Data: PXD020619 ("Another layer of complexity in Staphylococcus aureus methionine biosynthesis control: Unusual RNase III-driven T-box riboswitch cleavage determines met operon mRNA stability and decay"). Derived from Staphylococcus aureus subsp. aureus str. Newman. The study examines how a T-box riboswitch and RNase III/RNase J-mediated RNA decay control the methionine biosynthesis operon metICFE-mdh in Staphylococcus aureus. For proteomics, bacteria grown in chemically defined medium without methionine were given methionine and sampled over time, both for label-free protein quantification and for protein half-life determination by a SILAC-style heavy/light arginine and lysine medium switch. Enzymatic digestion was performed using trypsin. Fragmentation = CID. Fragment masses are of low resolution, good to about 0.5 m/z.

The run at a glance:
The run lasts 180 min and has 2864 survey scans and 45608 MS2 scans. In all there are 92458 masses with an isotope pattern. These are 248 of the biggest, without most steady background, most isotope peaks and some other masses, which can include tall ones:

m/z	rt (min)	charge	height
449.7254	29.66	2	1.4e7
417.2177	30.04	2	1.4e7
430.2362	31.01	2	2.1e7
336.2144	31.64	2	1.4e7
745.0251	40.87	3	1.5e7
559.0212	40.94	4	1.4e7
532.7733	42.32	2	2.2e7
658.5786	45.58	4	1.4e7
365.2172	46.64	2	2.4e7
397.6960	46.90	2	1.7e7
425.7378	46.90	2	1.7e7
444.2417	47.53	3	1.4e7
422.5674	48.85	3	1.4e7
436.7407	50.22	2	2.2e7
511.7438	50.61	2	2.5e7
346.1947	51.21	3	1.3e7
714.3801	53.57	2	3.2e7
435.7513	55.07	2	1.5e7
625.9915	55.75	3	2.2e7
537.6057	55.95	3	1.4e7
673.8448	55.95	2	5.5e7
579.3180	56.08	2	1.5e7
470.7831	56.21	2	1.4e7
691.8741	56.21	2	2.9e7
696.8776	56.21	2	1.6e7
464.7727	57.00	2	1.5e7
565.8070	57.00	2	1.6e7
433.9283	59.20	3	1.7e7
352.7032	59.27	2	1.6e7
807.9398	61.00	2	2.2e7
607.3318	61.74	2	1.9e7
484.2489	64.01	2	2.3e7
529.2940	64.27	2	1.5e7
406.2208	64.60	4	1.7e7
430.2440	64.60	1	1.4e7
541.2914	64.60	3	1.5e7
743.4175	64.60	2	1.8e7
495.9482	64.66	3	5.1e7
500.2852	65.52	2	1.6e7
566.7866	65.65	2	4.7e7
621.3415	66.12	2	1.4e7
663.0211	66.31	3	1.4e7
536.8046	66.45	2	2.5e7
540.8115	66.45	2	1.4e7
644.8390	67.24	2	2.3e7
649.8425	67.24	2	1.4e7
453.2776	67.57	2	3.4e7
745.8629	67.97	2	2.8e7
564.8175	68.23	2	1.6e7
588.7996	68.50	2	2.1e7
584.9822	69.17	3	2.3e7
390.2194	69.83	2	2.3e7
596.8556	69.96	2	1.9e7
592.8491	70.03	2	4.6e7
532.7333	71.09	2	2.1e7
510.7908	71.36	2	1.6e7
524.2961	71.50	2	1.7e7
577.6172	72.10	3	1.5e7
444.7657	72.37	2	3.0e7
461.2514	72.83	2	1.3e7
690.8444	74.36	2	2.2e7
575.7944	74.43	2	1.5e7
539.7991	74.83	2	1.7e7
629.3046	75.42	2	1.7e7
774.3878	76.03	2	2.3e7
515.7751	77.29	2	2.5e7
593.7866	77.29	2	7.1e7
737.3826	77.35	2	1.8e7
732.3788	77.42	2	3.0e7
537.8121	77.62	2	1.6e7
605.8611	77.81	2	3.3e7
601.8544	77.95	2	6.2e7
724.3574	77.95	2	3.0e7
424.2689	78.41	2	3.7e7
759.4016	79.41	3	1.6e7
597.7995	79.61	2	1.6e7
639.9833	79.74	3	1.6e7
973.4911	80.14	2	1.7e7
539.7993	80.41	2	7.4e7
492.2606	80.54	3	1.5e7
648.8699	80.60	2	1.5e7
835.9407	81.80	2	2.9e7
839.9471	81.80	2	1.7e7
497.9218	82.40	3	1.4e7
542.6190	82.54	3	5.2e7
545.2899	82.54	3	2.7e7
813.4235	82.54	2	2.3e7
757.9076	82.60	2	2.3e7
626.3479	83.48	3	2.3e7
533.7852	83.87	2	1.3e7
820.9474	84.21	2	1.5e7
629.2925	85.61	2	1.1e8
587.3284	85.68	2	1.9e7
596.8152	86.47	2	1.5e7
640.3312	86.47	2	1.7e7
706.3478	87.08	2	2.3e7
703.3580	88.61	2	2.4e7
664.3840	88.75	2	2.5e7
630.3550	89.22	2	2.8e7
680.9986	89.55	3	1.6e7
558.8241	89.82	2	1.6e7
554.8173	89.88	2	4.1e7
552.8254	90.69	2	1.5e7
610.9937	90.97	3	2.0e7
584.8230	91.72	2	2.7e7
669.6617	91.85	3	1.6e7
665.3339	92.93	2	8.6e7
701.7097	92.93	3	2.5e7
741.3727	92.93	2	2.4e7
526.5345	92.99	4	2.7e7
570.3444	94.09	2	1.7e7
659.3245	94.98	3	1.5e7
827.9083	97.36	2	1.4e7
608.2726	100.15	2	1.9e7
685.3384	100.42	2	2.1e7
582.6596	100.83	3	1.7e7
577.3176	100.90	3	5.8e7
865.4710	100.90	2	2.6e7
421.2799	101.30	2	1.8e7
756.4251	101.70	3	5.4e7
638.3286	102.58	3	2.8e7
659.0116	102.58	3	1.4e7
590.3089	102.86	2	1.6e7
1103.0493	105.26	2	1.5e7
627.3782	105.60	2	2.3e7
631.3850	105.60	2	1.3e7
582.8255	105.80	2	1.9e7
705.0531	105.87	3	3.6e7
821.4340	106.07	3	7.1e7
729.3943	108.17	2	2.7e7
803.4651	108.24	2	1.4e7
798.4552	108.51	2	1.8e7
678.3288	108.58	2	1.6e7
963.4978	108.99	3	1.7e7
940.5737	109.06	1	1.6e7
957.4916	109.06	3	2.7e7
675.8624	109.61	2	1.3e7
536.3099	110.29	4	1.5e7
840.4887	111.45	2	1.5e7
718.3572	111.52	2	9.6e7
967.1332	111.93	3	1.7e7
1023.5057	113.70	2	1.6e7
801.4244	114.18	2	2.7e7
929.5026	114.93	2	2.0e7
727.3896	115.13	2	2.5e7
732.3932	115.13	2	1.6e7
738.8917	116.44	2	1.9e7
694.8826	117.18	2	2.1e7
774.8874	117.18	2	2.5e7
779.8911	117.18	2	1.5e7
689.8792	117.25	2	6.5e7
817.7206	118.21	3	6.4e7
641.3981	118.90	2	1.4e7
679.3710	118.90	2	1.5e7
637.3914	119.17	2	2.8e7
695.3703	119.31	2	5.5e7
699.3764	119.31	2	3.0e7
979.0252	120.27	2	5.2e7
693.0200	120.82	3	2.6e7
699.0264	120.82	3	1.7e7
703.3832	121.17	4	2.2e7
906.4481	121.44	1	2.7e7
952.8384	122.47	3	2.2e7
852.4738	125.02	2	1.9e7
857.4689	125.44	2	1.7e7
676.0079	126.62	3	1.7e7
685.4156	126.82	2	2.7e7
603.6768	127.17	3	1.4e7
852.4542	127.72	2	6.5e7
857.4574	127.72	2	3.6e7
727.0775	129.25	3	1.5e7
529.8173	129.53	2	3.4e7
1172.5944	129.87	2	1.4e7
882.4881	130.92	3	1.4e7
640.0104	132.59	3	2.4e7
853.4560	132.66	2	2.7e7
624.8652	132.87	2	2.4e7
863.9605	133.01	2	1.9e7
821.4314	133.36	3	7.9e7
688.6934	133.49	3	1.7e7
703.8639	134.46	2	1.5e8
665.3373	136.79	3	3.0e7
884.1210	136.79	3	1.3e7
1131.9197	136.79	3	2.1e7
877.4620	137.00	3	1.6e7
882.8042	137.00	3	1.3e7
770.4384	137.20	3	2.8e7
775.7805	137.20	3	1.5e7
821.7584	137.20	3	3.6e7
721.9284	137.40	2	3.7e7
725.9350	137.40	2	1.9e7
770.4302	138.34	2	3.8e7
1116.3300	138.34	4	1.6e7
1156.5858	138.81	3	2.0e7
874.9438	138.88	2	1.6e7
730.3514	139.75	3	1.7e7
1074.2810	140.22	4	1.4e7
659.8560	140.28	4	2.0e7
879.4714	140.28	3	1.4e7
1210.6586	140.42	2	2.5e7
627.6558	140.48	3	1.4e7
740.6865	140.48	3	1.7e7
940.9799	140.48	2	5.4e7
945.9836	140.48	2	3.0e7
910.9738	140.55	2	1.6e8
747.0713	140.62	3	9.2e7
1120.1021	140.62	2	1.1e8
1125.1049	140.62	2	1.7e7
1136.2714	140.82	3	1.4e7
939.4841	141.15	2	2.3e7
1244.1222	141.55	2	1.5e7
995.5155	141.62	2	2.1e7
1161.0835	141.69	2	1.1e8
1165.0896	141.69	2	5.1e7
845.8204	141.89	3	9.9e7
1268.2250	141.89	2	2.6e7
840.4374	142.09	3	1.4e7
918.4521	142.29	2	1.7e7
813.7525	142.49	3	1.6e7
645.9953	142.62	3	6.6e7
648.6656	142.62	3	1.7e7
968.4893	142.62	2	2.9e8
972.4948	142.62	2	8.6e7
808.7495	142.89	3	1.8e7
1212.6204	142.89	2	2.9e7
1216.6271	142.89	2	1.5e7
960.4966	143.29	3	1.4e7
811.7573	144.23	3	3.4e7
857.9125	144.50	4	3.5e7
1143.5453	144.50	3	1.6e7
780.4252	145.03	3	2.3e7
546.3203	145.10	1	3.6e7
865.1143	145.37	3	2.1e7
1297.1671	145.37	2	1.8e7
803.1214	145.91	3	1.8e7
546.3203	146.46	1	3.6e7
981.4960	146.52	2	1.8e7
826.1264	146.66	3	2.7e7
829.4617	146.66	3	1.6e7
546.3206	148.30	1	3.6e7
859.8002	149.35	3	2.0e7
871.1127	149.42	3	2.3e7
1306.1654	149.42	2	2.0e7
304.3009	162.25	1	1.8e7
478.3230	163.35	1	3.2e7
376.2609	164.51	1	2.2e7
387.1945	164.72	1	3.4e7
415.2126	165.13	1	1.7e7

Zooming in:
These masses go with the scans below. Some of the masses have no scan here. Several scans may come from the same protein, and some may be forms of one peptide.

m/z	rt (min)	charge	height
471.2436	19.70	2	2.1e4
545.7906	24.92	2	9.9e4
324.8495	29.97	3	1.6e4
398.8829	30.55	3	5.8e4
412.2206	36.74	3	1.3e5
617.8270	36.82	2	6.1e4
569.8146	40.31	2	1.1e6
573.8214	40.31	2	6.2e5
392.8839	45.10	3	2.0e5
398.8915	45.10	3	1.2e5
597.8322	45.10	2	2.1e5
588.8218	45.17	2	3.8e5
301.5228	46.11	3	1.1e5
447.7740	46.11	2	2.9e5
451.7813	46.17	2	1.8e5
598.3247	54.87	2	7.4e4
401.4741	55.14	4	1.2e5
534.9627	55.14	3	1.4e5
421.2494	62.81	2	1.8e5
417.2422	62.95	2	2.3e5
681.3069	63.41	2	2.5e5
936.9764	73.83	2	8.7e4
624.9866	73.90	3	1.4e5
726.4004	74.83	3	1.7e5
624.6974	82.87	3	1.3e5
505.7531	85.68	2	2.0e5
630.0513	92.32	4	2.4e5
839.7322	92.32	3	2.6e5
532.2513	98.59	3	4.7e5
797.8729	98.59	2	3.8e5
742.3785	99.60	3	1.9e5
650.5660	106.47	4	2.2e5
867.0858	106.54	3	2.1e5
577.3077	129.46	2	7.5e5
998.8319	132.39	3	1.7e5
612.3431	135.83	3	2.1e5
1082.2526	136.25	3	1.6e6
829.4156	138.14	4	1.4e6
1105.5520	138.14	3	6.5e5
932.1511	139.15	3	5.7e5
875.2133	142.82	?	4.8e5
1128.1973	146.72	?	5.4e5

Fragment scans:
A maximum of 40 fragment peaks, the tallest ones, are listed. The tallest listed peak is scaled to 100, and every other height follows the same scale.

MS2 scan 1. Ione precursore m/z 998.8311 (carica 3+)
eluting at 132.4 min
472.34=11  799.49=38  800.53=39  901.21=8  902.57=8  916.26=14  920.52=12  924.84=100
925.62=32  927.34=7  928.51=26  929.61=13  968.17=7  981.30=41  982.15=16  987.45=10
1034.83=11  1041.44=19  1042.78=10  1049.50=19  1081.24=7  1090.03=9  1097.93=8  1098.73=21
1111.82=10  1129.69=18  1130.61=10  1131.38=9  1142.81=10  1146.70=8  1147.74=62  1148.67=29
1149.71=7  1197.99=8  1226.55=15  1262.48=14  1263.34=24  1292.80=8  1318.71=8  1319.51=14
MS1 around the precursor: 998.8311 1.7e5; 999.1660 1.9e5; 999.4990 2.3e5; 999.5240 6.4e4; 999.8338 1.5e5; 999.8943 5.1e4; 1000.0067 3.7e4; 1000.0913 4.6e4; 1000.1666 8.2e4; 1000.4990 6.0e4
Putative peptide: DINKETVSFIPNYDDTTLEPMVLPSR (confidence 0.90)
From: DNA topoisomerase 4 subunit A (parC, Q93KF4)
Peaks accounted for: y(4)+ at 472.34 | y(7)+ at 799.49 | y(8)+ at 928.51 | y(9)+ at 1041.44 | y(10)+ at 1142.81 | y(16)++ at 924.84 | y(17)++ at 981.30 | y(19)++ at 1097.93 | y(21)++ at 1197.99 | b(7)+ at 800.53 | b(16)++ at 927.34 | b(23)++ at 1318.71 | b(10)-H2O+ at 1129.69 | b(10)+ or y(20)++ at 1147.74 | b(22)++ or y(22)++ at 1262.48 | y(8)+ M+1 at 929.61 | b(10)-H2O+ M+1 at 1130.61

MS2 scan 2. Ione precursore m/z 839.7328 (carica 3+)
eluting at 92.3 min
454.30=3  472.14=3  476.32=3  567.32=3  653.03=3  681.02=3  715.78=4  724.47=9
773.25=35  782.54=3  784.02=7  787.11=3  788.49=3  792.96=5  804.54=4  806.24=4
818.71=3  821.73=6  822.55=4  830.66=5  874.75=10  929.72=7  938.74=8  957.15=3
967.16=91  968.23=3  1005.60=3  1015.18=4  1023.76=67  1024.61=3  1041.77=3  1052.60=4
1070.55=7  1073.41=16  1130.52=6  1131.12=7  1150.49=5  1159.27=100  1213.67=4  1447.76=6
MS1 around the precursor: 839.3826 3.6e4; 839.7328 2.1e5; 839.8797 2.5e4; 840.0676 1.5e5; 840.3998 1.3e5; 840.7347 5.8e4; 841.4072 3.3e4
Putative peptide: TVGDVIGQYHPHGDSSVYEAMVR (confidence 0.99)
From: DNA topoisomerase 4 subunit A (parC, Q93KF4)
Peaks accounted for: y(4)+ at 476.32 | y(9)+ at 1041.77 | y(11)+ at 1213.67 | y(13)+ at 1447.76 | y(13)++ at 724.47 | y(14)++ at 792.96 | y(15)++ at 874.75 | y(16)++ at 938.74 | y(17)++ at 967.16 | y(18)++ at 1023.76 | y(19)++ at 1073.41 | y(20)++ at 1130.52 | y(21)++ at 1159.27 | y(21)+++ at 773.25 | b(5)+ at 472.14 | b(10)+ at 1070.55 | b(12)++ at 653.03 | b(15)++ at 782.54 | b(18)++ at 957.15 | y(14)-H2O++ at 784.02 | b(5)-H2O+ at 454.30 | b(6)-H2O+ at 567.32 | b(10)-H2O+ at 1052.60

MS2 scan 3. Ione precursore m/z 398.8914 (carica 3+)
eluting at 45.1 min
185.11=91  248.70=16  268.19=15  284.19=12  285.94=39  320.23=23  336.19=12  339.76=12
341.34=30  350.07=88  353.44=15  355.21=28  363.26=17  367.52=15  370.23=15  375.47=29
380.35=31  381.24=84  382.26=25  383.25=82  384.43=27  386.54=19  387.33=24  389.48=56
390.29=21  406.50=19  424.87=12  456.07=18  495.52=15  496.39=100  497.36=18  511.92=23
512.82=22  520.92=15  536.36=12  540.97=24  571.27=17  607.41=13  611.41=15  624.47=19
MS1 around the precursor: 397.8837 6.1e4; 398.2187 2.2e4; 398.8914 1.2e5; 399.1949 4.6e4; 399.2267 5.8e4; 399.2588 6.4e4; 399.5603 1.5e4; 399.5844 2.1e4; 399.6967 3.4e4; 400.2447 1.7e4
Putative peptide: GR(+10)FEAQLVEK(+8) (confidence 0.98)
From: Lysine--tRNA ligase (lysS, P67609)
Peaks accounted for: y(2)+ at 284.19 | y(3)+ at 383.25 | y(4)+ at 496.39 | y(5)+ at 624.47 | y(9)+++ at 380.35 | b(5)+ at 571.27 | b(5)++ at 285.94 | b(6)++ at 350.07 | b(9)++ at 520.92 | y(3)+ M+1 at 384.43 | y(4)+ M+1 at 497.36

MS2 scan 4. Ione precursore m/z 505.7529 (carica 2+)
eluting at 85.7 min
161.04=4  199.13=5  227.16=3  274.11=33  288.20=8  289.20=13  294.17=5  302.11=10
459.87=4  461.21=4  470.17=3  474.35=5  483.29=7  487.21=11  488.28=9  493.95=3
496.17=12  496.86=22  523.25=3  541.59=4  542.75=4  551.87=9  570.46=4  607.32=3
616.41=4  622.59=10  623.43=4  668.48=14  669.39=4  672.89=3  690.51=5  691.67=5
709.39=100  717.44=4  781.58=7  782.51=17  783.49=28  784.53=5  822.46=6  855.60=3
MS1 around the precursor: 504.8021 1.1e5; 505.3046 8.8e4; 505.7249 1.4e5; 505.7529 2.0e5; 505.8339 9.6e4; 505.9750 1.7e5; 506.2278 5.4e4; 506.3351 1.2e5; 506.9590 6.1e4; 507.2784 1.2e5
Putative peptide: (cam)-MISVNDFK (confidence 0.90)
From: Elongation factor P (efp, A6QH73)
Peaks accounted for: y(2)+ at 294.17 | y(4)+ at 523.25 | y(6)+ at 709.39 | y(7)+ at 822.46 | b(2)+ at 302.11 | b(4)+ at 488.28 | b(6)+ at 717.44 | a(1)+ at 161.04 | a(2)+ at 274.11 | precursor-H2O++ at 496.86

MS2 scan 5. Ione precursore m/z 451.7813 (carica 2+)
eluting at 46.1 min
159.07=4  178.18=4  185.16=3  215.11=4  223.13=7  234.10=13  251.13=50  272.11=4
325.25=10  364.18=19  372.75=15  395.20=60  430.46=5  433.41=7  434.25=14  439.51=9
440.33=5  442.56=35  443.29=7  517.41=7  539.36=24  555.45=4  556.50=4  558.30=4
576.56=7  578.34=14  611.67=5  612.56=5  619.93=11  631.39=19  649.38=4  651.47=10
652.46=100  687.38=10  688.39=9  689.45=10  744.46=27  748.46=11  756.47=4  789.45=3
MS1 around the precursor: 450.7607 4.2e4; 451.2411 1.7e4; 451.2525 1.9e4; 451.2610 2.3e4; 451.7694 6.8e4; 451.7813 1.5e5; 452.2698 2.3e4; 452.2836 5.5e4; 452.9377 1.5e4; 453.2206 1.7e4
Putative peptide: LHIVDAVK(+8) (confidence 0.99)
From: Lysine--tRNA ligase (lysS, P67609)
Peaks accounted for: y(3)+ at 325.25 | y(5)+ at 539.36 | y(6)+ at 652.46 | y(7)+ at 789.45 | y(7)++ at 395.20 | b(2)+ at 251.13 | b(3)+ at 364.18 | b(5)+ at 578.34 | b(6)+ at 649.38 | b(7)+ at 748.46 | b(2)-NH3+ at 234.10 | b(6)-H2O+ at 631.39 | a(2)+ at 223.13 | precursor-H2O++ at 442.56

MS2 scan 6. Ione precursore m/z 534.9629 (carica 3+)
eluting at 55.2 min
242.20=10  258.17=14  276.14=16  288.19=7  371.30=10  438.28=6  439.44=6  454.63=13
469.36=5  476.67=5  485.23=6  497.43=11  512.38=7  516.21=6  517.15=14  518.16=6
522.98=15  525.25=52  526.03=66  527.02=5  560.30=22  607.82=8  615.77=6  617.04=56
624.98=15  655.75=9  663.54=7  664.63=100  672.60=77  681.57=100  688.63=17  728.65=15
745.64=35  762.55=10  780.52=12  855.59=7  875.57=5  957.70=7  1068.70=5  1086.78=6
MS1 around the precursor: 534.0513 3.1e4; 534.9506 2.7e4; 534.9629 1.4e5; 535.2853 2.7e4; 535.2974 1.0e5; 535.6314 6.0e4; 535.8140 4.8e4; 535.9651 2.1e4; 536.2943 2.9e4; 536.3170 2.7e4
Putative peptide: IKEPFIINEKDEK (confidence 0.99)
From: DUF5067 domain-containing protein (NWMN_0753, A0A0H3K6U8)
Peaks accounted for: y(2)+ at 276.14 | y(6)+ at 762.55 | y(7)+ at 875.57 | y(7)++ at 438.28 | y(10)++ at 617.04 | y(11)++ at 681.57 | y(11)+++ at 454.63 | y(12)++ at 745.64 | y(12)+++ at 497.43 | b(2)+ at 242.20 | b(3)+ at 371.30 | b(11)++ at 664.63 | y(2)-H2O+ at 258.17 | y(10)-H2O++ at 607.82 | y(11)-H2O++ at 672.60 | b(8)-H2O++ at 469.36 | b(6)+ or b(12)++ at 728.65

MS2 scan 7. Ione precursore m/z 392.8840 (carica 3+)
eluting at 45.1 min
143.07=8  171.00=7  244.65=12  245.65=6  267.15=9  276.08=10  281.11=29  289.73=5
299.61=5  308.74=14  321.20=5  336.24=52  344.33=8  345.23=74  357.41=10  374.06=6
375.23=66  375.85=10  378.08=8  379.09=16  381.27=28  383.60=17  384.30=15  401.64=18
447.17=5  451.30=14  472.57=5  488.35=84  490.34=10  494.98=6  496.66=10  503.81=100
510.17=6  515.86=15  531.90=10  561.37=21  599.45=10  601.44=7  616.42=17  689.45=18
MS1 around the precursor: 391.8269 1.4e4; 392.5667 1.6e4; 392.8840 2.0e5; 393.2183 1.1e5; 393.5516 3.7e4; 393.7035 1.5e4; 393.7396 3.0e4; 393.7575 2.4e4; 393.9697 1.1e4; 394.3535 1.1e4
Putative peptide: GRFEAQLVEK (confidence 0.99)
From: Lysine--tRNA ligase (lysS, P67609)
Peaks accounted for: y(2)+ at 276.08 | y(3)+ at 375.23 | y(4)+ at 488.35 | y(5)+ at 616.42 | y(5)++ at 308.74 | y(6)++ at 344.33 | y(9)+++ at 374.06 | b(4)+ at 490.34 | b(5)+ at 561.37 | b(5)++ at 281.11 | b(6)+ at 689.45 | b(6)++ at 345.23 | b(7)++ at 401.64 | b(8)++ at 451.30 | b(9)++ at 515.86 | b(6)-H2O++ at 336.24

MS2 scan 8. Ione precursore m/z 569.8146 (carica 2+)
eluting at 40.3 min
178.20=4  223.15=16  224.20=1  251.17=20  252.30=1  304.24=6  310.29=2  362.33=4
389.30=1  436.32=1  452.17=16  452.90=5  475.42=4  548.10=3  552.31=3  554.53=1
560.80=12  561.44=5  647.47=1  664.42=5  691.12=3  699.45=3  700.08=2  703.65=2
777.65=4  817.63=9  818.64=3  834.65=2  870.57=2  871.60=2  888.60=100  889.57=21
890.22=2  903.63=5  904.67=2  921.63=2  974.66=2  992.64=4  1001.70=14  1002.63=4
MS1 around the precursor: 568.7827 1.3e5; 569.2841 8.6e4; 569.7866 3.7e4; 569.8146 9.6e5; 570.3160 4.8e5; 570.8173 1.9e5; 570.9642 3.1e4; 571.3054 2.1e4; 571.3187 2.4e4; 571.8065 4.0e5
Putative peptide: HIANEVLGSAK (confidence 0.99)
From: Lysine--tRNA ligase (lysS, P67609)
Peaks accounted for: y(4)+ at 362.33 | y(5)+ at 475.42 | y(7)+ at 703.65 | y(8)+ at 817.63 | y(9)+ at 888.60 | y(10)+ at 1001.70 | b(2)+ at 251.17 | b(4)+ at 436.32 | b(6)+ at 664.42 | b(7)+ at 777.65 | b(8)+ at 834.65 | b(9)+ at 921.63 | b(10)+ at 992.64 | y(9)-H2O+ at 870.57 | b(3)-H2O+ at 304.24 | b(6)-NH3+ at 647.47 | b(9)-H2O+ at 903.63 | b(10)-H2O+ at 974.66 | a(2)+ at 223.15 | precursor-H2O++ at 560.80 | y(8)+ M+1 at 818.64 | y(9)+ M+1 at 889.57 | y(10)+ M+1 at 1002.63

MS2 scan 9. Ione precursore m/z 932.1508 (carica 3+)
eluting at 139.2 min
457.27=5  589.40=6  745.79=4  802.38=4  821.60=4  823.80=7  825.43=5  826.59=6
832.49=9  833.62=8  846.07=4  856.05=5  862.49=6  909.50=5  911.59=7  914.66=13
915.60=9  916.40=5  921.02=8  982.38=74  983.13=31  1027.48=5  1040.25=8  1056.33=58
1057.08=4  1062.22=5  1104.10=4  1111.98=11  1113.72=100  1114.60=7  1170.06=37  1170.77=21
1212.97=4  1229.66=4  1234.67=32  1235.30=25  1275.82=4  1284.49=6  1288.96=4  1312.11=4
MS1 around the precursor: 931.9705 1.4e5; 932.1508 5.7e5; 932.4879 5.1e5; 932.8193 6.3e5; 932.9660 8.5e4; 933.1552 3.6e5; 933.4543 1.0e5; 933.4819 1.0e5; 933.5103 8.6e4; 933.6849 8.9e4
Putative peptide: DLVELDFPGYAIGGLSVGEPKPVMYK (confidence 0.60)
From: Queuine tRNA-ribosyltransferase (tgt, A6QHI1), if the peptide is right
Peaks accounted for: y(7)+ at 862.49 | y(11)+ at 1234.67 | y(19)++ at 982.38 | y(22)++ at 1170.06 | b(4)+ at 457.27 | b(7)+ at 832.49 | y(21)-H2O++ at 1104.10 | b(8)-H2O+ at 911.59

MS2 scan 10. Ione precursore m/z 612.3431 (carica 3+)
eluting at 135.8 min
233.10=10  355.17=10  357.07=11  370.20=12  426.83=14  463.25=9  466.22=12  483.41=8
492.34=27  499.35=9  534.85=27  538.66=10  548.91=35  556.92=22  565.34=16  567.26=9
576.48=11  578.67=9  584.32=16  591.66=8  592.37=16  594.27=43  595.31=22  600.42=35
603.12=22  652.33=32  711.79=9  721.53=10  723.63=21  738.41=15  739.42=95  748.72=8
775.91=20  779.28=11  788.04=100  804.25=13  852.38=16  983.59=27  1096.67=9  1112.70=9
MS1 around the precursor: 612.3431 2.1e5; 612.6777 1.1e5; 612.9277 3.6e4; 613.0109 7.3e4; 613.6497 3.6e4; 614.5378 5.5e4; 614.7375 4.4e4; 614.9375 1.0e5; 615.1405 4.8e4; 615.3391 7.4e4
Putative peptide: FLVLHIPYISSVDFGK (confidence 0.99)
From: ABC transporter ATP-binding protein (NWMN_0780, A0A0H3K7P8)
Peaks accounted for: y(4)+ at 466.22 | y(5)+ at 565.34 | y(6)+ at 652.33 | y(7)+ at 739.42 | y(7)++ at 370.20 | y(8)+ at 852.38 | y(8)++ at 426.83 | y(10)+ at 1112.70 | y(10)++ at 556.92 | y(13)++ at 738.41 | y(14)++ at 788.04 | b(8)+ at 983.59 | b(8)++ at 492.34 | b(9)+ at 1096.67 | b(9)++ at 548.91 | y(9)-H2O++ at 499.35 | b(8)-H2O++ at 483.41 | a(2)+ at 233.10 | b(10)++ or b(5)-H2O+ at 592.37

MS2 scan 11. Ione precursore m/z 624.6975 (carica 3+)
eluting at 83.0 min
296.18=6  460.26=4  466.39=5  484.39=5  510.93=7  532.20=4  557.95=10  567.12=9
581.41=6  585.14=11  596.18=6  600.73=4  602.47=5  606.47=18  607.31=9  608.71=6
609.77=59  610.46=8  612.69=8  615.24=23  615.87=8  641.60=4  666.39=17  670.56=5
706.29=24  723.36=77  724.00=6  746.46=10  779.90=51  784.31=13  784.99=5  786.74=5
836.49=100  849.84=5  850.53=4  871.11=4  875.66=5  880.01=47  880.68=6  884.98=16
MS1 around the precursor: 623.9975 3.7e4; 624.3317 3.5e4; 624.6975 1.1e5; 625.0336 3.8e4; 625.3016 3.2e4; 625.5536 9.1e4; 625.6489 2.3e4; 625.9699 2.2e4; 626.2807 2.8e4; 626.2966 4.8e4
Putative peptide: ISLLNIGTEPAK(+8)GNSLTK(+8) (confidence 0.90)
From: Phosphate acyltransferase (plsX, A6QGC9)
Peaks accounted for: y(9)++ at 466.39 | y(12)++ at 609.77 | y(13)++ at 666.39 | y(14)++ at 723.36 | y(15)++ at 779.90 | y(16)++ at 836.49 | y(16)+++ at 557.95 | y(17)++ at 880.01 | y(7)-NH3+ at 746.46 | b(3)-H2O+ at 296.18

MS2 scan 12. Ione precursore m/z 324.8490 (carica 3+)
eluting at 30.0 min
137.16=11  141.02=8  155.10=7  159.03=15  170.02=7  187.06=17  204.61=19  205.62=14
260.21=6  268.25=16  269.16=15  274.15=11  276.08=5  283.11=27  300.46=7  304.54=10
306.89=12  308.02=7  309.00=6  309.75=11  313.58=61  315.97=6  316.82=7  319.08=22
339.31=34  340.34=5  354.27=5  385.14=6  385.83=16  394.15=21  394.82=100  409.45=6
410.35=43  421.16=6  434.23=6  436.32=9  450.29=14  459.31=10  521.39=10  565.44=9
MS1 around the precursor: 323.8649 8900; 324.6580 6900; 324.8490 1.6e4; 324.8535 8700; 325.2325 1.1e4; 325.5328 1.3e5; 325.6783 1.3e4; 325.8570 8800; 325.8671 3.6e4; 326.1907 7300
Putative peptide: K(+8)EQER(+10)EK(+8) (confidence 0.30)
From: DUF5067 domain-containing protein (NWMN_0753, A0A0H3K6U8), if the peptide is right
Peaks accounted for: y(1)+ at 155.10 | y(3)+ at 450.29 | y(5)++ at 354.27 | b(3)+ at 394.15 | y(1)-H2O+ at 137.16 | precursor-H2O+++ at 319.08

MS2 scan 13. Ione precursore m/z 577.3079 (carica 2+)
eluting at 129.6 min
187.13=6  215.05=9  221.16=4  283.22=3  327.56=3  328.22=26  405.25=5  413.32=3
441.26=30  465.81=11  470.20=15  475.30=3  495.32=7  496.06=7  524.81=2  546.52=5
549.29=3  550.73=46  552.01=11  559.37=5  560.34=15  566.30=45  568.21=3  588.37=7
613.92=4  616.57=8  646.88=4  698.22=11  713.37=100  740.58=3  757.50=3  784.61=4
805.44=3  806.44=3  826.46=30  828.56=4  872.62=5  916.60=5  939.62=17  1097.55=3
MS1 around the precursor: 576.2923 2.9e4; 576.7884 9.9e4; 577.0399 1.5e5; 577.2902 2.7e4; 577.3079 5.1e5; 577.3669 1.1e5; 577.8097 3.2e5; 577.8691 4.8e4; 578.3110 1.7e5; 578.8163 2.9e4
Putative peptide: DVLLFPYMR (confidence 0.99)
From: Lysine--tRNA ligase (lysS, P67609)
Peaks accounted for: y(4)+ at 566.30 | y(5)+ at 713.37 | y(6)+ at 826.46 | y(7)+ at 939.62 | y(7)++ at 470.20 | b(2)+ at 215.05 | b(3)+ at 328.22 | b(4)+ at 441.26 | b(5)+ at 588.37 | y(4)-NH3+ at 549.29 | a(2)+ at 187.13 | a(4)+ at 413.32 | a(5)+ at 560.34

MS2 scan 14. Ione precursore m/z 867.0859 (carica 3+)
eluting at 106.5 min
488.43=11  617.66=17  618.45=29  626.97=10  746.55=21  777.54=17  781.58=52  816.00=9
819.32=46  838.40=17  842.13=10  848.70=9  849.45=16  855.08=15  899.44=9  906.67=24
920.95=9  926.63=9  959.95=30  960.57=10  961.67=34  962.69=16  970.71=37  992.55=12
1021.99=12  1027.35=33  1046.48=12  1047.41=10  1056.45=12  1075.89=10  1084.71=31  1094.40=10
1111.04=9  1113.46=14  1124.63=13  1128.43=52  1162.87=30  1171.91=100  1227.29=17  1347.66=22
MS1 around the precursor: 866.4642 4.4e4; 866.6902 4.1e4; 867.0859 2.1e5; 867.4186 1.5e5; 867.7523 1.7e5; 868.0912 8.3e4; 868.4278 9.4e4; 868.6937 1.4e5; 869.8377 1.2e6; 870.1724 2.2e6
Putative peptide: SGLSSDLKEEWDQYSKEELVEK (confidence 0.99)
From: Lysine--tRNA ligase (lysS, P67609)
Peaks accounted for: y(4)+ at 488.43 | y(6)+ at 746.55 | y(8)+ at 961.67 | y(9)+ at 1124.63 | y(10)++ at 626.97 | y(12)++ at 777.54 | y(13)++ at 842.13 | y(14)++ at 906.67 | y(15)++ at 970.71 | y(16)++ at 1027.35 | y(17)++ at 1084.71 | y(18)++ at 1128.43 | y(19)++ at 1171.91 | y(19)+++ at 781.58 | y(20)+++ at 819.32 | y(21)+++ at 838.40 | b(10)+ at 1046.48 | b(12)+ at 1347.66 | b(18)++ at 1056.45 | b(19)++ at 1113.46 | b(21)++ at 1227.29 | b(9)-H2O+ at 899.44 | b(20)++ or y(19)-H2O++ at 1162.87 | y(8)+ M+1 at 962.69 | b(10)+ M+1 at 1047.41

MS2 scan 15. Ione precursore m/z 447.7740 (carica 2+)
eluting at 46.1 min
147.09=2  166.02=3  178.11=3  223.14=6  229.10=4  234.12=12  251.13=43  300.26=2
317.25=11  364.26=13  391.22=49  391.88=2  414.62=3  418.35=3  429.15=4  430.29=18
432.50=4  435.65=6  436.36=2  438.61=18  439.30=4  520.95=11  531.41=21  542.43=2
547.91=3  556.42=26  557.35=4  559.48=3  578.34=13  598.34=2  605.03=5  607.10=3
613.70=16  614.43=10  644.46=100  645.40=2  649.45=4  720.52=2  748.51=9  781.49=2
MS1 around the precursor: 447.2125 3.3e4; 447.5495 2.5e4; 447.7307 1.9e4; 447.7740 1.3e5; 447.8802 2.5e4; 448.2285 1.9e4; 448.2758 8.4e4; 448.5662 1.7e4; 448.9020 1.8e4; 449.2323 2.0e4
Compared with scan 5, this peptide measures about 8.01 Da lighter. Shared peaks include scan 5's b(2)+, b(3)+, b(5)+, b(6)+ and b(7)+. Shifted by that mass, divided by the ion's charge: scan 5's y(3)+ to 317.25, y(5)+ to 531.41, y(6)+ to 644.46, y(7)+ to 781.49, y(7)++ to 391.22.
Putative peptide: LHIVDAVK (confidence 0.99)
From: Lysine--tRNA ligase (lysS, P67609)
Peaks accounted for: y(1)+ at 147.09 | y(3)+ at 317.25 | y(5)+ at 531.41 | y(6)+ at 644.46 | y(7)+ at 781.49 | y(7)++ at 391.22 | b(2)+ at 251.13 | b(3)+ at 364.26 | b(5)+ at 578.34 | b(6)+ at 649.45 | b(7)+ at 748.51 | y(3)-NH3+ at 300.26 | a(2)+ at 223.14 | a(7)+ at 720.52 | precursor-H2O++ at 438.61 | y(6)+ M+1 at 645.40

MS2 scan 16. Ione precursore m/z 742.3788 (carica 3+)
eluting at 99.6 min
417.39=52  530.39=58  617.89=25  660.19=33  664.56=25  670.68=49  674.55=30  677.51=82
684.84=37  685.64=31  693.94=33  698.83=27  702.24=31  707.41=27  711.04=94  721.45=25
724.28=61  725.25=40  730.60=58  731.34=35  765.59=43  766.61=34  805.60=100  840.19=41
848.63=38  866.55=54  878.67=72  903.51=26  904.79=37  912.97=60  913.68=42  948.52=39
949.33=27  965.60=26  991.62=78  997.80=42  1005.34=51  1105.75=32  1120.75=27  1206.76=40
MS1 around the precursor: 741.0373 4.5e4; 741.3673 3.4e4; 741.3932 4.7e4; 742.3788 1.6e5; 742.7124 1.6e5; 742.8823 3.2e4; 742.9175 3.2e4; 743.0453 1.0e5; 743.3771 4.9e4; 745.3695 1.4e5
Putative peptide: none found

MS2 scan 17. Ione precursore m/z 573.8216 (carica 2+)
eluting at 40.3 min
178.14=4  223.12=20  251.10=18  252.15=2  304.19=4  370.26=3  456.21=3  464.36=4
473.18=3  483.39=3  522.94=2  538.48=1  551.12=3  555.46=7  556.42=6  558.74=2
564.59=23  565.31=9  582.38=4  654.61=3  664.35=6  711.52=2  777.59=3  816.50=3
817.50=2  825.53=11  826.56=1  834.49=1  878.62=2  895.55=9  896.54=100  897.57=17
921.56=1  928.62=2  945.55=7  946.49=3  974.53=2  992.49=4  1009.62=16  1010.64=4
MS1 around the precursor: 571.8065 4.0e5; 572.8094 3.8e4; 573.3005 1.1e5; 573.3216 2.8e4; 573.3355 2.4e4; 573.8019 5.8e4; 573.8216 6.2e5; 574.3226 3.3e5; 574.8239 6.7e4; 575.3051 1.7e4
Relative to scan 8, this peptide measures about 8.01 Da heavier. Shared peaks include that scan's b(2)+, b(6)+, b(7)+, b(8)+ and b(9)+. Moved by the same mass: that scan's y(4)+ to 370.26, y(5)+ to 483.39, y(7)+ to 711.52, y(8)+ to 825.53, y(9)+ to 896.54.
Putative peptide: HIANEVLGSAK(+8) (confidence 0.99)
From: Lysine--tRNA ligase (lysS, P67609)
Peaks accounted for: y(4)+ at 370.26 | y(5)+ at 483.39 | y(6)+ at 582.38 | y(7)+ at 711.52 | y(8)+ at 825.53 | y(9)+ at 896.54 | y(10)+ at 1009.62 | b(2)+ at 251.10 | b(6)+ at 664.35 | b(7)+ at 777.59 | b(8)+ at 834.49 | b(9)+ at 921.56 | y(9)-H2O+ at 878.62 | b(3)-H2O+ at 304.19 | b(8)-H2O+ at 816.50 | b(10)-H2O+ at 974.53 | a(2)+ at 223.12 | y(8)+ M+1 at 826.56 | y(9)+ M+1 at 897.57 | y(10)+ M+1 at 1010.64

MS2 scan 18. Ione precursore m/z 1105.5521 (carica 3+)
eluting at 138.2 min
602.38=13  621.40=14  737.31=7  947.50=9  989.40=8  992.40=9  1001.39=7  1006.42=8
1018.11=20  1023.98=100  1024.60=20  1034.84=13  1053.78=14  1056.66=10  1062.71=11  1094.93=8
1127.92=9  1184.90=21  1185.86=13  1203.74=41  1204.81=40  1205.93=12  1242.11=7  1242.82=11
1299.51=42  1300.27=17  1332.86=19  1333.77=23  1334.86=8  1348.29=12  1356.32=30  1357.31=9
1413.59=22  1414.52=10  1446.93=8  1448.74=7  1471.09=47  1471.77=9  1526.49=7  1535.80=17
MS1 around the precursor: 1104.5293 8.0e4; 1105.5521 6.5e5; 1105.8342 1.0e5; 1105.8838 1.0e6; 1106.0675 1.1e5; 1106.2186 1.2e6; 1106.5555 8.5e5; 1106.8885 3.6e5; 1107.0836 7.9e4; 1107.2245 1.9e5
Putative peptide: FVKDDLNDDFETSLTELEPLEKDAYIVR (confidence 0.90)
From: ABC transporter ATP-binding protein (NWMN_0780, A0A0H3K7P8)
Peaks accounted for: y(5)+ at 621.40 | y(10)+ at 1203.74 | y(10)++ at 602.38 | y(11)+ at 1332.86 | y(17)++ at 989.40 | y(18)++ at 1053.78 | y(20)++ at 1184.90 | y(21)++ at 1242.11 | y(22)++ at 1299.51 | y(24)++ at 1413.59 | y(25)++ at 1471.09 | y(26)+++ at 1023.98 | b(8)+ at 947.50 | b(9)+ at 1062.71 | b(17)++ at 992.40 | b(18)++ or y(27)+++ at 1056.66

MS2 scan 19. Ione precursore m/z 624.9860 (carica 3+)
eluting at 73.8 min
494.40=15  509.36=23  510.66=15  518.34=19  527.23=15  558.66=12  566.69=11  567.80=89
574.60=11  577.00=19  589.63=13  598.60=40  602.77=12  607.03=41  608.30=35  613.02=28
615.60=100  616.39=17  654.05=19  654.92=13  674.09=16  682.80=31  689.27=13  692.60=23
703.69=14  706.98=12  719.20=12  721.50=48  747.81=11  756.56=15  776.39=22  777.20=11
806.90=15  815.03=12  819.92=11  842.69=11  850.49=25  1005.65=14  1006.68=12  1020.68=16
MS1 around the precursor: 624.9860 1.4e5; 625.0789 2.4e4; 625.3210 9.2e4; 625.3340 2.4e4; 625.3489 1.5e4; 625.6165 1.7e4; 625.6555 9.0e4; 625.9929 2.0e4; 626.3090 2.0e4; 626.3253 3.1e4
Putative peptide: HQEVNTQDTVLVFTNK (confidence 0.99)
From: DNA topoisomerase 4 subunit A (parC, Q93KF4)
Peaks accounted for: y(4)+ at 509.36 | y(6)+ at 721.50 | b(4)+ at 494.40 | b(5)+ at 608.30 | b(9)++ at 527.23 | b(10)++ at 577.00 | b(12)++ at 682.80 | b(13)++ at 756.56 | b(14)++ at 806.90 | b(10)-H2O++ at 567.80 | b(12)-H2O++ at 674.09

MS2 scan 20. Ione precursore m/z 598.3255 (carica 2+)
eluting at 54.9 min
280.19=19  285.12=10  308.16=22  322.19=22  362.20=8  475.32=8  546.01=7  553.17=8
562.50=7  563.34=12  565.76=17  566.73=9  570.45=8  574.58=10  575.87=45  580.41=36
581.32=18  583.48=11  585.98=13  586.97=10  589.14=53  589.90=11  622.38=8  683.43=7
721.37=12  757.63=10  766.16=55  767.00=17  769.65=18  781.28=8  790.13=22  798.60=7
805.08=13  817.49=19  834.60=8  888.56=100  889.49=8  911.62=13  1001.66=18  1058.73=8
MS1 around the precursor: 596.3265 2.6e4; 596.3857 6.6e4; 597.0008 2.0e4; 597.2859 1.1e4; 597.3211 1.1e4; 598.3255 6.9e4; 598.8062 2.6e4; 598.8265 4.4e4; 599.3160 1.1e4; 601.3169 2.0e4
Putative peptide: (cam)-HIANEVLGSAK (confidence 0.50); else H(cam)IANEVLGSAK (confidence 0.25)
From: Lysine--tRNA ligase (lysS, P67609), if the peptide is right
Fragments explained for the leading candidate: y(4)+ at 362.20 | y(8)+ at 817.49 | y(9)+ at 888.56 | y(10)+ at 1001.66 | b(2)+ at 308.16 | b(5)+ at 622.38 | b(6)+ at 721.37 | b(7)+ at 834.60 | a(2)+ at 280.19 | precursor-H2O++ at 589.14 | y(9)+ M+1 at 889.49

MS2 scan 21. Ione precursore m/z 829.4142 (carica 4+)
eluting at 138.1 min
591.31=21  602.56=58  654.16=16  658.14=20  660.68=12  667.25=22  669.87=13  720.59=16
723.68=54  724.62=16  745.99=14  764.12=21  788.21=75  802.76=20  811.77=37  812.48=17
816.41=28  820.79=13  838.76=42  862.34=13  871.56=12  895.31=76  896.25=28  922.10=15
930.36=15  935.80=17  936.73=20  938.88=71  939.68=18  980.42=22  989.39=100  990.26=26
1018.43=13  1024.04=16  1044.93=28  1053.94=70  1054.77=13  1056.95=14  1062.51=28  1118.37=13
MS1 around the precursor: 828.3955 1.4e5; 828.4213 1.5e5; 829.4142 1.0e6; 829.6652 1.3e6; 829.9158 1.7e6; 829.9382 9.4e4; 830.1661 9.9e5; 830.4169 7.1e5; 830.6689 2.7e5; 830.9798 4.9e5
Same neutral mass as scan 18, in a different charge state and at about the same time. Shared peaks include that scan's b(9)+, y(10)++, y(17)++ and y(18)++.
Putative peptide: FVKDDLNDDFETSLTELEPLEKDAYIVR (confidence 0.90)
From: ABC transporter ATP-binding protein (NWMN_0780, A0A0H3K7P8)
Peaks accounted for: y(10)++ at 602.56 | y(12)++ at 723.68 | y(13)++ at 788.21 | y(14)++ at 838.76 | y(15)++ at 895.31 | y(16)++ at 938.88 | y(17)++ at 989.39 | y(18)++ at 1053.94 | b(9)+ at 1062.51 | b(11)++ at 669.87 | b(12)++ at 720.59 | b(13)++ at 764.12 | b(16)++ at 935.80 | b(18)++ or y(27)+++ at 1056.95

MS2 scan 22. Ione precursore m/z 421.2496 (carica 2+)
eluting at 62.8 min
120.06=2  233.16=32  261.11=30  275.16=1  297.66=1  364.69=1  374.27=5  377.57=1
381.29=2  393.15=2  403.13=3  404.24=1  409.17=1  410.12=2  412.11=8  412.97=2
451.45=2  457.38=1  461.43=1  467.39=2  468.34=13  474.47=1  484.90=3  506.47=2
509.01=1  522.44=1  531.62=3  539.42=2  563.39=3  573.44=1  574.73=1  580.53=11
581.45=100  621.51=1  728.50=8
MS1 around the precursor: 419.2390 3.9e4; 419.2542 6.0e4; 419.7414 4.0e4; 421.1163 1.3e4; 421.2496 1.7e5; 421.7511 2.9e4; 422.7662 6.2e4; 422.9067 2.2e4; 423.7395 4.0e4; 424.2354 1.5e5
Putative peptide: LFLSPEK(+8) (confidence 0.98)
From: Queuine tRNA-ribosyltransferase (tgt, A6QHI1)
Peaks accounted for: y(3)+ at 381.29 | y(4)+ at 468.34 | y(5)+ at 581.45 | y(6)+ at 728.50 | b(2)+ at 261.11 | b(3)+ at 374.27 | y(4)-NH3+ at 451.45 | y(5)-H2O+ at 563.39 | a(2)+ at 233.16

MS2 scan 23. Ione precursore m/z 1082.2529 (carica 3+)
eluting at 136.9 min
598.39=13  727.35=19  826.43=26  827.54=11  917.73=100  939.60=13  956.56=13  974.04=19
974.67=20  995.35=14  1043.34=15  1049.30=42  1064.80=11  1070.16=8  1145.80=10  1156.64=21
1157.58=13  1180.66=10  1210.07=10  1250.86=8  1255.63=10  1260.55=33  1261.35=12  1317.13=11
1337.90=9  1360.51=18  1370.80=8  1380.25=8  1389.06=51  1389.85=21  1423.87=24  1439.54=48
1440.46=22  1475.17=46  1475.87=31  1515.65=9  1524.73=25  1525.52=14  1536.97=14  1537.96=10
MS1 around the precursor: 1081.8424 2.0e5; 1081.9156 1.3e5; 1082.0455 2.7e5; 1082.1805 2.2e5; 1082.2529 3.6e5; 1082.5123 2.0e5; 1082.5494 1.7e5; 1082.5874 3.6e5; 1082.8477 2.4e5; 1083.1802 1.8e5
Putative peptide: NQIQKLLDSDLSSLHISKQTGVPQSTIHR isolated at M+1 (confidence 0.25)
From: DNA-binding protein (NCTC7878_01973, A0A166J4N5), if the peptide is right
Peaks accounted for: y(23)++ at 1260.55 | y(24)++ at 1317.13

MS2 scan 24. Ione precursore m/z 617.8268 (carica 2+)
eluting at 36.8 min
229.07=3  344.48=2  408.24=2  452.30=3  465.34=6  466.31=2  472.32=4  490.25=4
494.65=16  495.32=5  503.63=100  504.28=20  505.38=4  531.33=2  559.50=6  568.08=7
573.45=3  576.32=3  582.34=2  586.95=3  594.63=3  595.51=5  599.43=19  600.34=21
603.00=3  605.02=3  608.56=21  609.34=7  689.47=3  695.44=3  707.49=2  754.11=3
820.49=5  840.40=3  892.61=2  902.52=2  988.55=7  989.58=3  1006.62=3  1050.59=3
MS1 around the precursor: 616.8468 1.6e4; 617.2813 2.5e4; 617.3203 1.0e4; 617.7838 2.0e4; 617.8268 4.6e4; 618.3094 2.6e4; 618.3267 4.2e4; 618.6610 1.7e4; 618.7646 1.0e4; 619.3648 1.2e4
Putative peptide: VEPAMIENR(+10)R(+10) (confidence 0.99)
From: Elongation factor P (efp, A6QH73)
Peaks accounted for: y(3)+ at 465.34 | y(5)+ at 707.49 | y(8)+ at 1006.62 | y(8)++ at 503.63 | b(2)+ at 229.07 | b(9)+ at 1050.59 | y(4)-H2O+ at 576.32 | y(5)-H2O+ at 689.47 | y(6)-H2O+ at 820.49 | y(7)-NH3+ at 892.61 | y(8)-H2O+ at 988.55 | y(8)-H2O++ at 494.65 | precursor-H2O++ at 608.56 | y(3)+ M+1 at 466.31

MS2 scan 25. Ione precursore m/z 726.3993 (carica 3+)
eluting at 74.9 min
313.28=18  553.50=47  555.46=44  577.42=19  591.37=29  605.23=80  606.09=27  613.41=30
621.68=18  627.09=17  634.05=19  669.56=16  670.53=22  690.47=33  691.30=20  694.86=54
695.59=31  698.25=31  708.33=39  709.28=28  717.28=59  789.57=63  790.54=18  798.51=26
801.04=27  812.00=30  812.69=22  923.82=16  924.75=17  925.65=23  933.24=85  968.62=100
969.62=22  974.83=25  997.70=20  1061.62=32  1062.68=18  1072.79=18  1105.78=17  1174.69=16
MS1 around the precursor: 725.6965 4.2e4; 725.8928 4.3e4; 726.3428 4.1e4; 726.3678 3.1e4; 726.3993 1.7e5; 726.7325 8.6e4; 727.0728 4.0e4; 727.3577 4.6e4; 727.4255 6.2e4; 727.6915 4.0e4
Putative peptide: SLR(+10)PLPDK(+8)FHGLQDIEQR(+10) (confidence 0.99)
From: Lysine--tRNA ligase (lysS, P67609)
Peaks accounted for: y(2)+ at 313.28 | y(4)+ at 555.46 | y(5)+ at 670.53 | y(6)+ at 798.51 | y(8)+ at 968.62 | y(9)+ at 1105.78 | y(9)++ at 553.50 | y(10)++ at 627.09 | y(11)++ at 694.86 | y(13)++ at 801.04 | b(5)+ at 577.42 | b(7)+ at 789.57 | b(8)+ at 925.65 | b(9)+ at 1072.79 | b(10)++ at 605.23 | b(11)++ at 634.05 | b(12)++ at 690.47 | b(14)++ at 812.00 | b(16)++ at 933.24 | b(7)+ M+1 at 790.54 | y(8)+ M+1 at 969.62

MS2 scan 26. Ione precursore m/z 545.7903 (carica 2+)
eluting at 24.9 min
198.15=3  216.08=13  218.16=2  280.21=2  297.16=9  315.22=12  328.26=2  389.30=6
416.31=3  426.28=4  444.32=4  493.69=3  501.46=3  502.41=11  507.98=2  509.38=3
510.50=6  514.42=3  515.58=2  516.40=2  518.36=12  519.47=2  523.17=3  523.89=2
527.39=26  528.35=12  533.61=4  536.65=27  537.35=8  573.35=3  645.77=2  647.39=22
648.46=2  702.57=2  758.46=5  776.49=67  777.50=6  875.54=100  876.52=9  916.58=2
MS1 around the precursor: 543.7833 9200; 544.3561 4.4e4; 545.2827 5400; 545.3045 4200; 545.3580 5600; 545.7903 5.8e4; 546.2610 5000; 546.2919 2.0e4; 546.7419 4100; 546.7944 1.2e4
Putative peptide: SKVEEETLR (confidence 0.99)
From: DNA topoisomerase 4 subunit A (parC, Q93KF4)
Peaks accounted for: y(3)+ at 389.30 | y(4)+ at 518.36 | y(5)+ at 647.39 | y(6)+ at 776.49 | y(7)+ at 875.54 | y(8)++ at 502.41 | b(2)+ at 216.08 | b(3)+ at 315.22 | b(4)+ at 444.32 | b(5)+ at 573.35 | b(8)+ at 916.58 | y(6)-H2O+ at 758.46 | b(2)-H2O+ at 198.15 | b(3)-H2O+ at 297.16 | b(4)-H2O+ at 426.28 | a(4)+ at 416.31 | precursor-H2O++ at 536.65 | y(4)+ M+1 at 519.47 | y(5)+ M+1 at 648.46 | y(6)+ M+1 at 777.50 | y(7)+ M+1 at 876.52

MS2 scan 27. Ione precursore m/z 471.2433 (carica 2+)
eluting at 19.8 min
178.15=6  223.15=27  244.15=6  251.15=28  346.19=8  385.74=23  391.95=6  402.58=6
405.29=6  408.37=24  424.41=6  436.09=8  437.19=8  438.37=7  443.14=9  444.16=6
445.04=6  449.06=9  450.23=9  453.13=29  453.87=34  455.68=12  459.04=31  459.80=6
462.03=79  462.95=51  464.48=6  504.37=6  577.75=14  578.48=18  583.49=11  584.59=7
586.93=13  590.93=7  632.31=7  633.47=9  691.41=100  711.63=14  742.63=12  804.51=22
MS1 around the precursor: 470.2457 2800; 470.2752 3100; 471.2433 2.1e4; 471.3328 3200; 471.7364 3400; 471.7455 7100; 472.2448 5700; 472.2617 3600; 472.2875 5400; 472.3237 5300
Putative peptide: HIIDSSNR (confidence 0.50); else HILDSSNR (confidence 0.50)
From: NAD-dependent protein deacetylase (cobB, P66815)
Fragments explained for the leading candidate: y(5)+ at 578.48 | y(6)+ at 691.41 | y(7)+ at 804.51 | b(2)+ at 251.15 | a(2)+ at 223.15 | b(3)-H2O+ or y(6)++ at 346.19 | precursor-H2O++ at 462.03

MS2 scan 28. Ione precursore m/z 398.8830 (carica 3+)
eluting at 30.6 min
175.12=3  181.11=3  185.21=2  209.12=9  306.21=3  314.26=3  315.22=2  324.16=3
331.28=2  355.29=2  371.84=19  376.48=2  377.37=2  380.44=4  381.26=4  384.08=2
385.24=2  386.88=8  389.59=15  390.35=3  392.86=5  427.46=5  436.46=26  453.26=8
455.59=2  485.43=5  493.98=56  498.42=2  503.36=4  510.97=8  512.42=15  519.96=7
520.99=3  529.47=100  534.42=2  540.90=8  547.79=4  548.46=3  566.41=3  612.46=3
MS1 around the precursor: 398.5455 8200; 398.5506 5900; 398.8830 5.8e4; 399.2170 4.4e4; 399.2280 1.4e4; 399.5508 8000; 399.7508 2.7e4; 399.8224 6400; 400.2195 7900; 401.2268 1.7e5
Putative peptide: HADELNAIRR (confidence 0.99)
From: Transcriptional repressor NrdR (nrdR, A6QHL9)
Peaks accounted for: y(1)+ at 175.12 | y(2)+ at 331.28 | y(6)++ at 371.84 | y(7)++ at 436.46 | y(8)++ at 493.98 | y(9)++ at 529.47 | b(2)+ at 209.12 | b(3)+ at 324.16 | b(4)+ at 453.26 | b(5)+ at 566.41 | a(2)+ at 181.11

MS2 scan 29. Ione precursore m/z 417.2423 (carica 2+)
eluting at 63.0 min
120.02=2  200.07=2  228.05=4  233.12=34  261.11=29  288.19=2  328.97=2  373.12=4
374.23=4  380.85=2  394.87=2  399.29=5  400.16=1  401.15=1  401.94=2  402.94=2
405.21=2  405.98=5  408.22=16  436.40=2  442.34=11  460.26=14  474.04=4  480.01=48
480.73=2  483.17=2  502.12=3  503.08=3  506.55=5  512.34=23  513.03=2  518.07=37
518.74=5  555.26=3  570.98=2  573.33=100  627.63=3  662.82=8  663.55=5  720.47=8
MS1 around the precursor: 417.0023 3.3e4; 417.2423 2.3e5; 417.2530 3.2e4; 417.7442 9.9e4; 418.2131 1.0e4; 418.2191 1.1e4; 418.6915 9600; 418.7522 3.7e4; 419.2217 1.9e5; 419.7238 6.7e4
Against scan 22, this peptide measures about 8.01 Da lighter. Shared peaks include that scan's b(2)+ and b(3)+. Moved by the same mass: scan 22's y(3)+ to 373.12, y(4)+ to 460.26, y(5)+ to 573.33, y(6)+ to 720.47.
Putative peptide: LFLSPEK (confidence 0.95)
From: Queuine tRNA-ribosyltransferase (tgt, A6QHI1)
Peaks accounted for: y(3)+ at 373.12 | y(4)+ at 460.26 | y(5)+ at 573.33 | y(6)+ at 720.47 | b(2)+ at 261.11 | b(3)+ at 374.23 | y(4)-H2O+ at 442.34 | y(5)-H2O+ at 555.26 | a(2)+ at 233.12 | precursor-H2O++ at 408.22

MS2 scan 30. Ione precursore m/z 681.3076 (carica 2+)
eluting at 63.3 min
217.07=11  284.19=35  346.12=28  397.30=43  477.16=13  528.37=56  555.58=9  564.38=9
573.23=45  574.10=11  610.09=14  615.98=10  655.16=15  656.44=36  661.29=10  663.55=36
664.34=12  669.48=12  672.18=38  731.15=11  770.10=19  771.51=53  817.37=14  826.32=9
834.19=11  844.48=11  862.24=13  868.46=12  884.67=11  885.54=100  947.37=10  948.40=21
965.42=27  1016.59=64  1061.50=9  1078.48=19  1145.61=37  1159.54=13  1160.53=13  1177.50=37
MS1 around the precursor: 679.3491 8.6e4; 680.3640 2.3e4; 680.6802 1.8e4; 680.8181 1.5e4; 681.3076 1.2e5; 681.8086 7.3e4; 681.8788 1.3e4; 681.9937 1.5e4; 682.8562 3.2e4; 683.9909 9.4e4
Putative peptide: SEEMNDQMLVR(+10) (confidence 0.99)
From: Lysine--tRNA ligase (lysS, P67609)
Peaks accounted for: y(2)+ at 284.19 | y(3)+ at 397.30 | y(4)+ at 528.37 | y(5)+ at 656.44 | y(6)+ at 771.51 | y(7)+ at 885.54 | y(8)+ at 1016.59 | y(9)+ at 1145.61 | b(2)+ at 217.07 | b(3)+ at 346.12 | b(4)+ at 477.16 | b(8)+ at 965.42 | b(9)+ at 1078.48 | b(10)+ at 1177.50 | y(7)-NH3+ at 868.46 | y(9)-H2O++ at 564.38 | b(7)-NH3+ at 817.37 | b(8)-H2O+ at 947.37 | b(8)-NH3+ at 948.40 | b(9)-NH3+ at 1061.50 | b(10)-H2O+ at 1159.54 | b(10)-NH3+ at 1160.53 | b(5)-H2O+ or y(9)++ at 573.23 | precursor-H2O++ at 672.18

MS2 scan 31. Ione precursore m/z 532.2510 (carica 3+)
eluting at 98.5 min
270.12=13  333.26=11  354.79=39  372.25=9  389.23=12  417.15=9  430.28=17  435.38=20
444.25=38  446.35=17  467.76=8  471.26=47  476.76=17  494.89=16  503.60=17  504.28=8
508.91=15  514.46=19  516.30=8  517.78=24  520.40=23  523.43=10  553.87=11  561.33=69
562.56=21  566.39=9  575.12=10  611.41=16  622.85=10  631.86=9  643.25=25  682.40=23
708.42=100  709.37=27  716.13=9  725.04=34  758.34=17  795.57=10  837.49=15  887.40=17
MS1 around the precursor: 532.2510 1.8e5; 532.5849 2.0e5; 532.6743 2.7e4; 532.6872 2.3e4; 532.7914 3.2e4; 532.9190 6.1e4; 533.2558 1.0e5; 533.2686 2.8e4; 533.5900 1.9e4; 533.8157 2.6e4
Putative peptide: KDQVGDDEFDLWK (confidence 0.99)
From: Lysine--tRNA ligase (lysS, P67609)
Peaks accounted for: y(2)+ at 333.26 | y(3)+ at 446.35 | y(4)+ at 561.33 | y(5)+ at 708.42 | y(5)++ at 354.79 | y(6)+ at 837.49 | y(7)++ at 476.76 | b(3)+ at 372.25 | b(4)+ at 471.26 | b(6)+ at 643.25 | b(7)+ at 758.34 | b(8)+ at 887.40 | b(8)++ at 444.25 | b(9)++ at 517.78 | b(11)++ at 631.86 | b(12)++ at 725.04 | b(8)-H2O++ at 435.38 | b(9)-H2O++ at 508.91 | b(10)-H2O++ at 566.39 | b(11)-H2O++ at 622.85 | y(5)+ M+1 at 709.37

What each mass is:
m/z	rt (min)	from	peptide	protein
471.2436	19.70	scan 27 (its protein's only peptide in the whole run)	HIIDSSNR (I or L uncertain)	cobB (rests on one peptide)
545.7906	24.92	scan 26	SKVEEETLR	parC
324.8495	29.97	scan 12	K(+8)EQER(+10)EK(+8) (only a guess)	DUF5067 domain-containing protein (A0A0H3K6U8), if the peptide is right
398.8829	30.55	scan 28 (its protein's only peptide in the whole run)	HADELNAIRR	nrdR (rests on one peptide)
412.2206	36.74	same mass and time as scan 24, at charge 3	VEPAMIENR(+10)R(+10)	efp
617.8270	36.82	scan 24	VEPAMIENR(+10)R(+10)	efp
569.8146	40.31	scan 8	HIANEVLGSAK	lysS
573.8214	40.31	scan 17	HIANEVLGSAK(+8)	lysS
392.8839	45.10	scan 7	GRFEAQLVEK	lysS
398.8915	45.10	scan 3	GR(+10)FEAQLVEK(+8)	lysS
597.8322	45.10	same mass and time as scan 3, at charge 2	GR(+10)FEAQLVEK(+8)	lysS
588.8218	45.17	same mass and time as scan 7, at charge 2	GRFEAQLVEK	lysS
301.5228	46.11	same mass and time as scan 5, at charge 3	LHIVDAVK(+8)	lysS
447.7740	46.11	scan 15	LHIVDAVK	lysS
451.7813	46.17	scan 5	LHIVDAVK(+8)	lysS
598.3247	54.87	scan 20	(cam)-HIANEVLGSAK (only a guess)	lysS, if the peptide is right
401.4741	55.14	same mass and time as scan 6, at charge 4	IKEPFIINEKDEK	DUF5067 domain-containing protein (A0A0H3K6U8)
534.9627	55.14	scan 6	IKEPFIINEKDEK	DUF5067 domain-containing protein (A0A0H3K6U8)
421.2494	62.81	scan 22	LFLSPEK(+8)	tgt
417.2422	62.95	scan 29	LFLSPEK	tgt
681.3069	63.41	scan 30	SEEMNDQMLVR(+10)	lysS
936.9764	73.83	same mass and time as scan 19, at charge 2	HQEVNTQDTVLVFTNK	parC
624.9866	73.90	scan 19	HQEVNTQDTVLVFTNK	parC
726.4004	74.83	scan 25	SLR(+10)PLPDK(+8)FHGLQDIEQR(+10)	lysS
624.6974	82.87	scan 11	ISLLNIGTEPAK(+8)GNSLTK(+8)	plsX
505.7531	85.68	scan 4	(cam)-MISVNDFK	efp
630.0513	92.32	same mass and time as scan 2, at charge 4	TVGDVIGQYHPHGDSSVYEAMVR	parC
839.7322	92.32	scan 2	TVGDVIGQYHPHGDSSVYEAMVR	parC
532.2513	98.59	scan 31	KDQVGDDEFDLWK	lysS
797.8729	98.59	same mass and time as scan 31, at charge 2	KDQVGDDEFDLWK	lysS
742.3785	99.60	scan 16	not assigned	-
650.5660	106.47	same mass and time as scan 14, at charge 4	SGLSSDLKEEWDQYSKEELVEK	lysS
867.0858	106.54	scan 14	SGLSSDLKEEWDQYSKEELVEK	lysS
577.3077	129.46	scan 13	DVLLFPYMR	lysS
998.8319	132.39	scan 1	DINKETVSFIPNYDDTTLEPMVLPSR	parC
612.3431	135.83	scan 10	FLVLHIPYISSVDFGK	ABC transporter ATP-binding protein (A0A0H3K7P8)
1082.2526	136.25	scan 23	NQIQKLLDSDLSSLHISKQTGVPQSTIHR isolated at M+1 (only a guess)	DNA-binding protein (A0A166J4N5), if the peptide is right
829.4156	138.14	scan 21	FVKDDLNDDFETSLTELEPLEKDAYIVR	ABC transporter ATP-binding protein (A0A0H3K7P8)
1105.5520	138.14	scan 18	FVKDDLNDDFETSLTELEPLEKDAYIVR	ABC transporter ATP-binding protein (A0A0H3K7P8)
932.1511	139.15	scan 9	DLVELDFPGYAIGGLSVGEPKPVMYK (uncertain)	tgt, if the peptide is right
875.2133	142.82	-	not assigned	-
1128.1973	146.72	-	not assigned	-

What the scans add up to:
- Scans 1, 2, 19 and 26: 4 peptides of DNA topoisomerase 4 subunit A (parC, Q93KF4). These scans cover residues 66-88, 134-159, 241-249 and 540-555 of its 800 residues.
- Scans 3, 5, 7, 8, 13, 14, 15, 17, 25, 30 and 31: 8 peptides of Lysine--tRNA ligase (lysS, P67609). These scans cover residues 2-12, 34-55, 94-106, 141-158, 292-302, 319-326, 429-438 and 485-493 of its 495 residues. Scan 20 may belong here too.
- Scans 4 and 24: 2 peptides of Elongation factor P (efp, A6QH73). These scans cover residues 1-8 and 60-69 of its 185 residues.
- Scans 10, 18 and 21: 2 peptides of ABC transporter ATP-binding protein (NWMN_0780, A0A0H3K7P8). These scans cover residues 240-267 and 308-323 of its 341 residues.